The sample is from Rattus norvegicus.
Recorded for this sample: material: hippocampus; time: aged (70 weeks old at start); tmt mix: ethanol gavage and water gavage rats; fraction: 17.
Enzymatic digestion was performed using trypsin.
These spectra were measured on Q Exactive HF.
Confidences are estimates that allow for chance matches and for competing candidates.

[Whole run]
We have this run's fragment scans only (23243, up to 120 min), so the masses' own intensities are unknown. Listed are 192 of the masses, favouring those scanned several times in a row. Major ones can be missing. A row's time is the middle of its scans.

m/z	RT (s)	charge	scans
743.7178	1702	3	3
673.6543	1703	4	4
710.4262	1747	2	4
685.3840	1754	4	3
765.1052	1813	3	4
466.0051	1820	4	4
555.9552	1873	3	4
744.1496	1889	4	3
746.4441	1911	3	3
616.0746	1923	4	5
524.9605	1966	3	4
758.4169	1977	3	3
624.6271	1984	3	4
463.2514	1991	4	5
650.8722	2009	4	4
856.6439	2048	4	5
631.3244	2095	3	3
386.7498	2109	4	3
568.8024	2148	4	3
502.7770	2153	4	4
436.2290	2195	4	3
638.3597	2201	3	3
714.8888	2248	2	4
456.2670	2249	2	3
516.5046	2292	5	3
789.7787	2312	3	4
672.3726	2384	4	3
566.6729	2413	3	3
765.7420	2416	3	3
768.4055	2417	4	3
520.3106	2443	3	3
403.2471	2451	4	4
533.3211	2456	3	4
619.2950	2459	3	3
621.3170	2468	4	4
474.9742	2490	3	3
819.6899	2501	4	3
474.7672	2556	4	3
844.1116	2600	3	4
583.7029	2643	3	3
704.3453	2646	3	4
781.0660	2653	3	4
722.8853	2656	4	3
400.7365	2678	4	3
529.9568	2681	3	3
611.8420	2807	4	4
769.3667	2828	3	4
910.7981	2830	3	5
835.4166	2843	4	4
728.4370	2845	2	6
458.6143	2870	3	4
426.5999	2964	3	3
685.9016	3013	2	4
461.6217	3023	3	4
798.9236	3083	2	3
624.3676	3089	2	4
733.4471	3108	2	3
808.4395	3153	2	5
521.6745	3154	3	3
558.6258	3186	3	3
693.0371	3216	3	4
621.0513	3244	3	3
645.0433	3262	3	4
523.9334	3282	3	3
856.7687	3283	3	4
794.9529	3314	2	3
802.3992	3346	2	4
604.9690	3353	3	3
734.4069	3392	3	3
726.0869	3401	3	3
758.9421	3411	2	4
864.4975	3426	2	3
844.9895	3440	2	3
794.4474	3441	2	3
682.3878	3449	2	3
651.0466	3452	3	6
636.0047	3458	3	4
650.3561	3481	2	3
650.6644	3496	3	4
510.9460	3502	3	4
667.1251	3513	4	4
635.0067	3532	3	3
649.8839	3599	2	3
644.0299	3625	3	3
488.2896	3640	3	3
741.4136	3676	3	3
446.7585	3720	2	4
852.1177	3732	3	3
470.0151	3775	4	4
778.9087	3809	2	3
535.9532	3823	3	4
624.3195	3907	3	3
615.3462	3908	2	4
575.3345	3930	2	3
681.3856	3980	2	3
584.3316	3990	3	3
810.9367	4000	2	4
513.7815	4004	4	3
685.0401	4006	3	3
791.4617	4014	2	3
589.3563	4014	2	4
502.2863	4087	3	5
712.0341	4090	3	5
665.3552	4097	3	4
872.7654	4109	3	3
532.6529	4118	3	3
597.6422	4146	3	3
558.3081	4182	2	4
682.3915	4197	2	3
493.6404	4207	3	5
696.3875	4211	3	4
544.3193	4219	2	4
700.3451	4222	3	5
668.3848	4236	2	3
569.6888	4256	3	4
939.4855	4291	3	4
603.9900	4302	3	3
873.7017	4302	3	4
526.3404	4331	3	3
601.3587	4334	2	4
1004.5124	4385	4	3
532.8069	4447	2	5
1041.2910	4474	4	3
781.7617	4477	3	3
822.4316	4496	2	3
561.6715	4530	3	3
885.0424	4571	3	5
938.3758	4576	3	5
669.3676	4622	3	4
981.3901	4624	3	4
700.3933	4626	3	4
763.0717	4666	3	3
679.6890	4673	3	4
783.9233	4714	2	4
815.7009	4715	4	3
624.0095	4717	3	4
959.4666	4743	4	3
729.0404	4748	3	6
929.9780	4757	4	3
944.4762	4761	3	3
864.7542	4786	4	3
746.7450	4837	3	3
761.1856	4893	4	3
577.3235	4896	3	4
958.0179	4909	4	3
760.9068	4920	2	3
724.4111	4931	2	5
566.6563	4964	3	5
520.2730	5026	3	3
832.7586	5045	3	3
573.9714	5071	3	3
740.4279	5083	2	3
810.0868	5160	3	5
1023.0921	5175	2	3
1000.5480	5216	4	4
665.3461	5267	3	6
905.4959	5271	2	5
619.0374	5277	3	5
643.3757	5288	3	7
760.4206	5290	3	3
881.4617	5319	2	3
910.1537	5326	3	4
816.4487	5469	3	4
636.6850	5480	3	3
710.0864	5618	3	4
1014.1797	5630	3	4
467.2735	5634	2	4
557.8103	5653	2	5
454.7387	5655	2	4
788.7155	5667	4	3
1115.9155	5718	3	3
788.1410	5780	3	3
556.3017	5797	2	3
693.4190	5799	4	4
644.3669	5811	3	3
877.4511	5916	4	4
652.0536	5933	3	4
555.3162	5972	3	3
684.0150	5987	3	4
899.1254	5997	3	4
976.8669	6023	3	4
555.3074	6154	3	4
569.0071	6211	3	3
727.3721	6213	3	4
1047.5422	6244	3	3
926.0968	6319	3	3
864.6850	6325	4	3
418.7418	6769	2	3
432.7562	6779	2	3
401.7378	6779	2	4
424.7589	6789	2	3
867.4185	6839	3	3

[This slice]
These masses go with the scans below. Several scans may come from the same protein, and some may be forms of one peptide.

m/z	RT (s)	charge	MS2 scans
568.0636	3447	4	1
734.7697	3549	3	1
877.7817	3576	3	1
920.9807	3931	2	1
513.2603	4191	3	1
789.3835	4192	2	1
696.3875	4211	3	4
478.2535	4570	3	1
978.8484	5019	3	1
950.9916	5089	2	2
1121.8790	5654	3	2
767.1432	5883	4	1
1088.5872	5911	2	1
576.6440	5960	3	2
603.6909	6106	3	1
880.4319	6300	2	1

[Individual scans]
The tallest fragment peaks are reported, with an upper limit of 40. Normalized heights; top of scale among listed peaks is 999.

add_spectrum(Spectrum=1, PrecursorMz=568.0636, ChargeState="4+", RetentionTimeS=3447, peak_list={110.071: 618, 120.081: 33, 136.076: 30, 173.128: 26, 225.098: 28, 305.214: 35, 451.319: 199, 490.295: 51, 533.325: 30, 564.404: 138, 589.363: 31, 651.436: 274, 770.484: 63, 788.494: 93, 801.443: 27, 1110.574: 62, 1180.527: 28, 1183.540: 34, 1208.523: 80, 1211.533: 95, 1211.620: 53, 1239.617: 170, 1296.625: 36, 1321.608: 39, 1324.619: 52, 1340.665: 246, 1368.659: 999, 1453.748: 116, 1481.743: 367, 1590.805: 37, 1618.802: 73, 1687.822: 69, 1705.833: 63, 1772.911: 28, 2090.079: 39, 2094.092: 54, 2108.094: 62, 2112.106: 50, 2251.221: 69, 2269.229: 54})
Top hit: [TMTpro]-LDREYEEEIHSLK[TMTpro]
How sure: confident
From: a variant or close relative of Ras/Rap GTPase-activating protein SynGAP (Syngap1, Q9QUH6)
Peak annotations: b8 1368.659; Imm-H 110.071; b9 1481.743; y3 651.436; a8 1340.665; y1 451.319; b7 1239.617; y2 564.404; a9 1453.748; y4 788.494; b10 1618.802; b11-H2O 1687.822; y4-H2O 770.484; b11 1705.833; b6 1110.574; parent 2269.229; a7 1211.620; a10 1590.805; intact tag 305.214; Imm-Y 136.076; b2 533.325; internal HS 225.098; b4-NH3 801.443

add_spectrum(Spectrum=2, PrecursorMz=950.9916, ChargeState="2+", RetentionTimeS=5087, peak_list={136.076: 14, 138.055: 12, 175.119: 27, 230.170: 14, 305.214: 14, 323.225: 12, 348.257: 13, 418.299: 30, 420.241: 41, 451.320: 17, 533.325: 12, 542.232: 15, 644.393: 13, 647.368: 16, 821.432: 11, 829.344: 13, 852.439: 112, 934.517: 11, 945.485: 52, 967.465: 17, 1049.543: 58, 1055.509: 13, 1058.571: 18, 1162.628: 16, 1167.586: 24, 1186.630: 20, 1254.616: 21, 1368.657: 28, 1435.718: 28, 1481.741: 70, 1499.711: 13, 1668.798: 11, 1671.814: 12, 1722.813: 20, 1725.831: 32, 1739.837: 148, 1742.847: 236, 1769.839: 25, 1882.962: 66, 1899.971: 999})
Top hit: [TMTpro]-DLNSSIDLQSFMAR
How sure: confident
From: Ras/Rap GTPase-activating protein SynGAP (Syngap1, Q9QUH6)
Peak annotations: y7 852.439; y13 1481.741; b7 1049.543; b1 420.241; y12 1368.657; y1 175.119; y10 1167.586; y11 1254.616; y8 967.465; b3 647.368; b8 1162.628; intact tag 305.214; b2 533.325; b6 934.517; b5 821.432
Apparently also in the isolation window: [TMTpro]-LPEADDIQYPSM[Oxidation]LLLTADHDDR [z=3] - y4 542.232; b3 644.393; y7 829.344; b6 945.485; y9 1055.509; b7 1058.571; b8 1186.630; y13 1499.711

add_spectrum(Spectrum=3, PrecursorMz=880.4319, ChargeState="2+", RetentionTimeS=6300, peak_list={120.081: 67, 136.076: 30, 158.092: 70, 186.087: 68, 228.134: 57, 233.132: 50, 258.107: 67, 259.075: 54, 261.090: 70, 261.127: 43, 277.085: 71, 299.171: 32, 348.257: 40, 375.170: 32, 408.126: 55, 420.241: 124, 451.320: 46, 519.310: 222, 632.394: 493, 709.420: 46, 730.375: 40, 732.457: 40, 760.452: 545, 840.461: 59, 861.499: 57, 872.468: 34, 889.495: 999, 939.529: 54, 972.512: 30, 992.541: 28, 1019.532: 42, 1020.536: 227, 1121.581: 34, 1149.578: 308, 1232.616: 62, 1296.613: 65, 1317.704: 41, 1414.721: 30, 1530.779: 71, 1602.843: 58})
Top hit: [TMTpro]-DVLQEMEM[Oxidation]LNAF
How sure: confident
From: Vesicle-fusing ATPase (Nsf, Q9QUL6)
Peak annotations: b5 889.495; b4 760.452; b3 632.394; b7 1149.578; b6 1020.536; b2 519.310; b1 420.241; b11-CH4SO 1530.779; internal EM[Oxidation] 277.085; internal EM 261.090; internal NA-CO 158.092; internal NA 186.087; Imm-F 120.081; internal QE 258.107; b8 1296.613; b8-CH4SO 1232.616; internal LN 228.134; a5 861.499; internal MEM[Oxidation] 408.126; internal EM[Oxidation]-H2O 259.075; internal M[Oxidation]L-CO 233.132; internal M[Oxidation]L 261.127; a4 732.457; b5-NH3 872.468; a7 1121.581; internal LNA 299.171; internal M[Oxidation]LN 375.170; a6 992.541

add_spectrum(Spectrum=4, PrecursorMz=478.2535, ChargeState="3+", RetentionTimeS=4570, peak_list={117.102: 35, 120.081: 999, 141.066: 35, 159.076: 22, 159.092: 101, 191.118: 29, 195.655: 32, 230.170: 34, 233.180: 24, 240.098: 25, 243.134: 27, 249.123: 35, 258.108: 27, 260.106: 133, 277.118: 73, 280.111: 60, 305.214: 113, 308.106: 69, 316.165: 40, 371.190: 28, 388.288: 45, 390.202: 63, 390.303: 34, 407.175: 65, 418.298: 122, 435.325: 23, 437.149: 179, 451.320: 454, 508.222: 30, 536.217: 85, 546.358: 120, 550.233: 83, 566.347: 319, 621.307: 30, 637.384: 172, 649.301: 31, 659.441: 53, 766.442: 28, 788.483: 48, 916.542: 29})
Top hit: VC[Carbamidomethyl]FELFADK[TMTpro]
How sure: confident
From: Peptidyl-prolyl cis-trans isomerase A (Ppia, P10111)
Peak annotations: Imm-F 120.081; y1 451.320; y2 566.347; internal C[Carbamidomethyl]FE 437.149; y3 637.384; b2 260.106; intact tag 305.214; b4 536.217; internal C[Carbamidomethyl]FEL 550.233; internal FE 277.118; internal C[Carbamidomethyl]F 308.106; b3 407.175; internal FEL 390.202; internal C[Carbamidomethyl]F-CO 280.111; internal FE-CO 249.123; b5 649.301; a4 508.222; a5 621.307; y4-H2O 766.442; internal EL 243.134

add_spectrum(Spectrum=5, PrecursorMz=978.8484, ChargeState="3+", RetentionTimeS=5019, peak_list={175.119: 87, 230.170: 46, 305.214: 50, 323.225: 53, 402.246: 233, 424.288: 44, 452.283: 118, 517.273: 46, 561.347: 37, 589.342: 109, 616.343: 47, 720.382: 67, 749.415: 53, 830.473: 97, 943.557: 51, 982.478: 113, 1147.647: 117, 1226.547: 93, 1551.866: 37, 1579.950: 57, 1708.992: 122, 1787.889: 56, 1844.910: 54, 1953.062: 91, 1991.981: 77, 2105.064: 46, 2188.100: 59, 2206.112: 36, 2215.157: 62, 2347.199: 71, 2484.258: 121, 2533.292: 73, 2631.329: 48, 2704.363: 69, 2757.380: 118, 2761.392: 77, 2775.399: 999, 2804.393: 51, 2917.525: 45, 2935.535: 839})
Top hit: [TMTpro]-FHMFDEDEK[TMTpro]GFITIVDVQR
How sure: confident
From: Glycerol-3-phosphate dehydrogenase, mitochondrial (Gpd2, P35571)
Peak annotations: y3 402.246; y12 1708.992; b1 452.283; y10 1147.647; b5 982.478; b2 589.342; y7 830.473; b7 1226.547; y14 1953.062; y1 175.119; b11 1991.981; b16 2533.292; b3 720.382; y16 2215.157; b13-H2O 2188.100; y11 1579.950; b9 1787.889; b10 1844.910; y8 943.557; intact tag 305.214; y5 616.343; y4 517.273; b12 2105.064; a1 424.288; a2 561.347; b13 2206.112

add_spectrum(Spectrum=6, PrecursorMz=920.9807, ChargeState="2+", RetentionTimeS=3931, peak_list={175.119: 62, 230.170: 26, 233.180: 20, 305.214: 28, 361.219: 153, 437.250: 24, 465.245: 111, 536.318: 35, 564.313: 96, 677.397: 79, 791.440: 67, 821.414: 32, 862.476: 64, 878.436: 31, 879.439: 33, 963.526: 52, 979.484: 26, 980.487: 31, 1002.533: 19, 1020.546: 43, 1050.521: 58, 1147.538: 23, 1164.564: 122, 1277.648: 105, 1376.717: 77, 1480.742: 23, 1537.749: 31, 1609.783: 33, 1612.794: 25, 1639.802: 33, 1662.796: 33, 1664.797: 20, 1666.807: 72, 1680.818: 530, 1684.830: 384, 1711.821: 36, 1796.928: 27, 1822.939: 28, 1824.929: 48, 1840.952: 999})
Top hit: [TMTpro]-C[Carbamidomethyl]VINATGPFTDSVR
How sure: confident
From: Glycerol-3-phosphate dehydrogenase, mitochondrial (Gpd2, P35571)
Peak annotations: parent 1840.952; y3 361.219; y11 1164.564; b1 465.245; y12 1277.648; b2 564.313; b3 677.397; y13 1376.717; b4 791.440; b5 862.476; y1 175.119; y10 1050.521; b6 963.526; b7 1020.546; a2 536.318; y8 iso1 879.439; y7 821.414; y9 iso1 980.487; y8 878.436; intact tag 305.214; y9 979.484; a1 437.250; y11-NH3 1147.538; b11 1480.742; b7-H2O 1002.533

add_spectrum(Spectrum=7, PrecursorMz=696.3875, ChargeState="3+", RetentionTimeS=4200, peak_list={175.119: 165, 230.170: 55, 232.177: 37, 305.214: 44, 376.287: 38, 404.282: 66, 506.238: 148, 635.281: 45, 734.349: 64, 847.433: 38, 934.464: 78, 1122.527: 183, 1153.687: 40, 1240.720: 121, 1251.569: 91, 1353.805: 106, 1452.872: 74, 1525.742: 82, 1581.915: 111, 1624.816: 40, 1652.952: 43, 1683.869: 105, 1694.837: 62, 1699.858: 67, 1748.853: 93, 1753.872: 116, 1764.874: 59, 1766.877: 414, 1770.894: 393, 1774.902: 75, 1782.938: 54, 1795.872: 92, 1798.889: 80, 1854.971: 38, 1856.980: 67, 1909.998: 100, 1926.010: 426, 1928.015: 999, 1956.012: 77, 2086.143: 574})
Top hit: [TMTpro]-VK[TMTpro]EGMSIVEAMER
How sure: confident
From: Peptidyl-prolyl cis-trans isomerase A (Ppia, P10111)
Peak annotations: y10 1122.527; y1 175.119; y4 506.238; b6 1240.720; b9 1581.915; b7 1353.805; y12 1683.869; y11 1251.569; y8 934.464; b8 1452.872; b1 404.282; y6 734.349; y5 635.281; intact tag 305.214; b10 1652.952; b5 1153.687; a1 376.287; y7 847.433

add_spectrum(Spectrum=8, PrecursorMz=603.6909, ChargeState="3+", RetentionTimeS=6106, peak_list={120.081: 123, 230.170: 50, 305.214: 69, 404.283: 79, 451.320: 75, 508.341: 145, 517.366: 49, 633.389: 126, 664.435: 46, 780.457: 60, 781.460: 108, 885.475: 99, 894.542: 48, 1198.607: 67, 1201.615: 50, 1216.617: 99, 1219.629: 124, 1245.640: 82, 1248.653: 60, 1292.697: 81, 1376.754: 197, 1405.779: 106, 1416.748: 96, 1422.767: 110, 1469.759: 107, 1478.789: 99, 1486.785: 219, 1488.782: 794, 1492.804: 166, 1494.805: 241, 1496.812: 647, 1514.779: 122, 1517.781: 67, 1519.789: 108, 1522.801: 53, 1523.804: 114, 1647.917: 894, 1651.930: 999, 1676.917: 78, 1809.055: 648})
Top hit: [TMTpro]-VIFFLPWEK[TMTpro], carrying a sodium ion in place of a proton (+21.982 Da) at an undetermined site
How sure: tentative
Alternatives: [TMTpro]-VLYREYMVK[TMTpro] (doubtful)
From: Glycerol-3-phosphate dehydrogenase, mitochondrial (Gpd2, P35571), if the peptide is right
Peak annotations under the best match: parent 1809.055; Imm-F 120.081; y8 1405.779; y4 885.475; y7 1292.697; b1 404.283; y1 451.320; intact tag 305.214; b2 517.366; b3 664.435

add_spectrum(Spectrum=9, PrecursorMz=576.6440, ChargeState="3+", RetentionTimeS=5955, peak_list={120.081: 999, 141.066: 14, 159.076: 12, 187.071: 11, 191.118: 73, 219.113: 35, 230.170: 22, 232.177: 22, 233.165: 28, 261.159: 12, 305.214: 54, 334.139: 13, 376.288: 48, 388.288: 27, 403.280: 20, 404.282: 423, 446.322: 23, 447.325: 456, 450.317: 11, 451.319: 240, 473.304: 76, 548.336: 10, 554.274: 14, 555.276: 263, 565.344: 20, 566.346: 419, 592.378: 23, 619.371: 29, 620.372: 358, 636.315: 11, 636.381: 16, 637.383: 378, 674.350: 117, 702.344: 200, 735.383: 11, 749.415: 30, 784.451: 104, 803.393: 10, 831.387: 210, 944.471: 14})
Relative to scan 4, the neutral mass is about 295.17 Da heavier. Recurring here: scan 4's y1, y2 and y3. Shifted by that mass: that scan's b2 to 555.276, b3 to 702.344, b4 to 831.387, b5 to 944.471.
Top hit: [TMTpro]-VC[Trioxidation]FELFADK[TMTpro]
How sure: fairly confident
From: Peptidyl-prolyl cis-trans isomerase A (Ppia, P10111)
Peak annotations: Imm-F 120.081; b1 404.282; y2 566.346; y3 637.383; b2 555.276; y1 451.319; b4 831.387; b3 702.344; a3 674.350; y4 784.451; internal FA-CO 191.118; intact tag 305.214; a1 376.288; internal FA 219.113; y3-H2O 619.371; internal LF-CO 233.165; b5 944.471; internal FAD 334.139; internal LF 261.159; internal AD-CO 159.076; internal AD 187.071; y2-H2O 548.336; a4 803.393

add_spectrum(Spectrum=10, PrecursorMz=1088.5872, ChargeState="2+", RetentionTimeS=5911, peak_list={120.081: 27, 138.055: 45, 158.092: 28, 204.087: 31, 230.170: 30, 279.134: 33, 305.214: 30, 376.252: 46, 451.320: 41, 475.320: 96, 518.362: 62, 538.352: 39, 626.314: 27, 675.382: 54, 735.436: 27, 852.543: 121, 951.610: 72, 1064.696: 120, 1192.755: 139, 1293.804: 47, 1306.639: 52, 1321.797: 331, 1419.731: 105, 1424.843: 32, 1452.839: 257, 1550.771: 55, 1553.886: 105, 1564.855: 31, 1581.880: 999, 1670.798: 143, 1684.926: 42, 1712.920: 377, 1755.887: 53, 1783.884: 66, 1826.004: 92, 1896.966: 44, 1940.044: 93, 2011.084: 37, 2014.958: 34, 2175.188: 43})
Top hit: [TMTpro]-K[TMTpro]DVLQEMEMLNAF
How sure: confident
From: Vesicle-fusing ATPase (Nsf, Q9QUL6)
Peak annotations: b8 1581.880; b9 1712.920; b6 1321.797; b7 1452.839; b5 1192.755; b2 852.543; b4 1064.696; a8 1553.886; b11 1940.044; b10 1826.004; b3 951.610; a6 1293.804; a9 1684.926; b12 2011.084; a7 1424.843; b8-NH3 1564.855; intact tag 305.214; Imm-F 120.081

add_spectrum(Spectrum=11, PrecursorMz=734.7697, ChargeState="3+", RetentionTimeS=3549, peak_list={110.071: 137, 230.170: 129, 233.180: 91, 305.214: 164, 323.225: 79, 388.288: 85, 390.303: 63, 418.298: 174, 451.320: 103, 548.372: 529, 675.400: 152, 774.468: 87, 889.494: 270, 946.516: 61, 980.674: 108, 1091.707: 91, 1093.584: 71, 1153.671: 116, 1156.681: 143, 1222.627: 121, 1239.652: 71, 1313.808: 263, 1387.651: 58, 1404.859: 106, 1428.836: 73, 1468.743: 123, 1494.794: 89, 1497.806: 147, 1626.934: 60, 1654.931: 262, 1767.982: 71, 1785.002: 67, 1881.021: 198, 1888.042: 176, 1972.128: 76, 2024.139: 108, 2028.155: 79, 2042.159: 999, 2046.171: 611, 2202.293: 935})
Top hit: [TMTpro]-LQEVDGFEK[TMTpro]PK[TMTpro]
How sure: confident
From: Methyltransferase-like protein 5 (Mettl5, A0A8I6AKX6)
Peak annotations: parent 2202.293; y2 548.372; b5 889.494; y6 1313.808; b9 1654.931; b1 418.298; intact tag 305.214; b3 675.400; b8 1222.627; y3 980.674; y1 451.320; y4-H2O 1091.707; b4 774.468; y7 1428.836; b7 1093.584; y10-NH3 1767.982; y10 1785.002; a1 390.303; b6 946.516; a9 1626.934

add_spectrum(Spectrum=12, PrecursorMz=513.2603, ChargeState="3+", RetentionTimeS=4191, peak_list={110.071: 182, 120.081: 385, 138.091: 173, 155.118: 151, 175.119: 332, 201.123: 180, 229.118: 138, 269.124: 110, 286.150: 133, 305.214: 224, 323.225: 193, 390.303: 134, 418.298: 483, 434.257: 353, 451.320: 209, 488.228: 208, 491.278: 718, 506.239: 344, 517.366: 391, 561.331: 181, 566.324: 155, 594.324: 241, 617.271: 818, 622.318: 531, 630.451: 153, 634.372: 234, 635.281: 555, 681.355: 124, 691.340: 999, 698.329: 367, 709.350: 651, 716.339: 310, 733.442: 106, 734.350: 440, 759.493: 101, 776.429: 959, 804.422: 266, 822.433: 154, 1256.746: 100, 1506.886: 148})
Top hit: [TMTpro]-EGMSIVEAME[Dehydrated]R
How sure: fairly confident
From: Peptidyl-prolyl cis-trans isomerase A (Ppia, P10111)
Peak annotations: b4-H2O 691.340; y5 617.271; b2 491.278; b4 709.350; b3 622.318; y6-H2O 698.329; b1 434.257; y1 175.119; y6 716.339; b5-H2O 804.422; a3 594.324; intact tag 305.214; y4 488.228; internal SI 201.123; b5 822.433; internal VE 229.118; y2 286.150; a4 681.355; y2-NH3 269.124

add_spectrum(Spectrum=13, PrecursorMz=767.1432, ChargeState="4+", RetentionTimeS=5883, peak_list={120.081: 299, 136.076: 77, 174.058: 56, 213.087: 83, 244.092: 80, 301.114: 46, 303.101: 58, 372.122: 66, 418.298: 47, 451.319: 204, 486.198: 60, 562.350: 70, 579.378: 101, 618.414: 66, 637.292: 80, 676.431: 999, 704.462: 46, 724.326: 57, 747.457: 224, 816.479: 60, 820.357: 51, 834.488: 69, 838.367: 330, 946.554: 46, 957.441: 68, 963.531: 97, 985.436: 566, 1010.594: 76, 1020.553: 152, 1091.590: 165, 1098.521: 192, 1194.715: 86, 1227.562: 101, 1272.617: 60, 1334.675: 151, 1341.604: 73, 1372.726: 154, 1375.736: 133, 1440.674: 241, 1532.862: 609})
Top hit: [TMTpro]-GC[Carbamidomethyl]DSNFIENVLGYPDFGSIPQK[TMTpro]
How sure: confident
From: SEC24 homolog B, COPII coat complex component (Sec24b, A0ABK0LR69)
Peak annotations: y3 676.431; b6 985.436; b5 838.367; Imm-F 120.081; b10 1440.674; y1 451.319; b7 1098.521; b8 1227.562; y2 579.378; internal PD 213.087; internal EN 244.092; b3 637.292; Imm-Y 136.076; b9 1341.604; y2-NH3 562.350; a6 957.441; b4 724.326; b5-H2O 820.357

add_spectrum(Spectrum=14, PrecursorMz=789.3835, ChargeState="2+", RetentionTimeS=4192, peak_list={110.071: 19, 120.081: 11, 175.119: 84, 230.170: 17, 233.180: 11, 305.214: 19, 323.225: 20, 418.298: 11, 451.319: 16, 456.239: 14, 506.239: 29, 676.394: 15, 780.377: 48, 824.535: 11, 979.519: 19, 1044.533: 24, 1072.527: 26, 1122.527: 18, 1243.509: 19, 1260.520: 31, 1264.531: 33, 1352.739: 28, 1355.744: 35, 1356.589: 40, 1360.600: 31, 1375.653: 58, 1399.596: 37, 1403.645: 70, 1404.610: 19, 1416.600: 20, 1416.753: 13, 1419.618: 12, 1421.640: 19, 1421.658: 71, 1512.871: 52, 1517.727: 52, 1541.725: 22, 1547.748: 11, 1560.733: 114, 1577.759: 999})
Top hit: none found

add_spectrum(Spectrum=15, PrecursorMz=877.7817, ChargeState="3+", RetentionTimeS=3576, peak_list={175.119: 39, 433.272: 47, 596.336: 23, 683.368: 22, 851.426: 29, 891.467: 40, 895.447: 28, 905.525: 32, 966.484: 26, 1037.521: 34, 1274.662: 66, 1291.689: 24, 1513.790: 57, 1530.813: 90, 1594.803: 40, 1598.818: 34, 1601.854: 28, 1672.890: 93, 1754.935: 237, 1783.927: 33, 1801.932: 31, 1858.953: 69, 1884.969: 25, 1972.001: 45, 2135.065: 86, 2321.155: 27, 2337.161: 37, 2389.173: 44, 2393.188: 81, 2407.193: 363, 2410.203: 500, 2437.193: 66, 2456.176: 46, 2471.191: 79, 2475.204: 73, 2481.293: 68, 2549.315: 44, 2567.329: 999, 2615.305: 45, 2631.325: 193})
Top hit: [TMTpro]-QYSM[Oxidation]EAAPAAPFRPSQGFLSR
How sure: confident
From: Ras/Rap GTPase-activating protein SynGAP (Syngap1, Q9QUH6)
Peak annotations: parent 2631.325; y16 1672.890; y14 1530.813; y20-CH4SO 2135.065; y11-NH3 1274.662; y14-NH3 1513.790; b1 433.272; y19-CH4SO 1972.001; y8 891.467; y1 175.119; b7-CH4SO 1037.521; y17-H2O 1783.927; y17 1801.932; b5-CH4SO 895.447; y15 1601.854; b6-CH4SO 966.484; y18-CH4SO 1884.969; y11 1291.689; b2 596.336; b3 683.368

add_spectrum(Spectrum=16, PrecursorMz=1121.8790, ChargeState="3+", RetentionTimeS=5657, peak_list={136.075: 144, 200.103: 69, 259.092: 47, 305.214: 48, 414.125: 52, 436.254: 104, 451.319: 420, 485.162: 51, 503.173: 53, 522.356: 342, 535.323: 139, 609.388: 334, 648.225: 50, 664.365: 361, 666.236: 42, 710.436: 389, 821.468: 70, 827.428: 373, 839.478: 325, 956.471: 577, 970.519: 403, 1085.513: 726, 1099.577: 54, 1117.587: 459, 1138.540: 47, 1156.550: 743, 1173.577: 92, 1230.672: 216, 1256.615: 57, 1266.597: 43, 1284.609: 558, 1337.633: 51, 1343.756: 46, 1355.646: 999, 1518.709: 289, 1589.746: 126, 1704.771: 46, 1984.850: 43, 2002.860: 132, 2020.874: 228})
Top hit: [TMTpro]-MVEYEEAQAYADDNSLLFMETSAK[TMTpro]
How sure: confident
From: small monomeric GTPase (Rab5b, F7F3T1)
Peak annotations: b9 1355.646; b7 1156.550; b6 1085.513; b5 956.471; b8 1284.609; y7 1117.587; y1 451.319; y6 970.519; y4 710.436; b4 827.428; b3 664.365; y2 522.356; y3 609.388; y5 839.478; b10 1518.709; b15 2020.874; y8 1230.672; Imm-Y 136.075; b2 535.323; b15-H2O 2002.860; b11 1589.746; b1 436.254; y5-H2O 821.468; internal AQ 200.103; a8 1256.615; y7-H2O 1099.577; b9-H2O 1337.633; intact tag 305.214; internal EE 259.092; b7-H2O 1138.540; b12 1704.771; y9 1343.756; b8-H2O 1266.597

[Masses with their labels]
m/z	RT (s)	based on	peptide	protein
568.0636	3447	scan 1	[TMTpro]-LDREYEEEIHSLK[TMTpro]	a variant or close relative of Syngap1
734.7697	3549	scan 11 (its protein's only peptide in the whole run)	[TMTpro]-LQEVDGFEK[TMTpro]PK[TMTpro]	Mettl5 (rests on one peptide)
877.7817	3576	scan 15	[TMTpro]-QYSM[Oxidation]EAAPAAPFRPSQGFLSR	Syngap1
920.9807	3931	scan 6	[TMTpro]-C[Carbamidomethyl]VINATGPFTDSVR	Gpd2
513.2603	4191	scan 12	[TMTpro]-EGMSIVEAME[Dehydrated]R	Ppia
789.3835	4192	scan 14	unlabelled	-
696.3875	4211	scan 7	[TMTpro]-VK[TMTpro]EGMSIVEAMER	Ppia
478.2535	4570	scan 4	VC[Carbamidomethyl]FELFADK[TMTpro]	Ppia
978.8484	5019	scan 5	[TMTpro]-FHMFDEDEK[TMTpro]GFITIVDVQR	Gpd2
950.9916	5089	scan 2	[TMTpro]-DLNSSIDLQSFMAR	Syngap1
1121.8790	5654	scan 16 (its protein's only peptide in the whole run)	[TMTpro]-MVEYEEAQAYADDNSLLFMETSAK[TMTpro]	Rab5b (rests on one peptide)
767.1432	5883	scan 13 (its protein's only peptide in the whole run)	[TMTpro]-GC[Carbamidomethyl]DSNFIENVLGYPDFGSIPQK[TMTpro]	Sec24b (rests on one peptide)
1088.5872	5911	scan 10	[TMTpro]-K[TMTpro]DVLQEMEMLNAF	Nsf
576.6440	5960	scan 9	[TMTpro]-VC[Trioxidation]FELFADK[TMTpro]	Ppia
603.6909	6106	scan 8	[TMTpro]-VIFFLPWEK[TMTpro], carrying a sodium ion in place of a proton (+21.982 Da) at an undetermined site (only a guess)	Gpd2, if the peptide is right
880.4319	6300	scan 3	[TMTpro]-DVLQEMEM[Oxidation]LNAF	Nsf

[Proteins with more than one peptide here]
- Scans 1, 2 and 15: 3 peptides of Ras/Rap GTPase-activating protein SynGAP (Syngap1, Q9QUH6) or of its close relatives.
- Scans 3 and 10: 2 peptides of Vesicle-fusing ATPase (Nsf, Q9QUL6). These scans cover residues 649-661 of its 744 residues.
- Scans 4, 7, 9 and 12: 3 peptides of Peptidyl-prolyl cis-trans isomerase A (Ppia, P10111). These scans cover residues 20-28 and 132-144 of its 164 residues.
- Scans 5 and 6: 2 peptides of Glycerol-3-phosphate dehydrogenase, mitochondrial (Gpd2, P35571). These scans cover residues 285-298 and 632-650 of its 727 residues. Scan 8 may belong here too.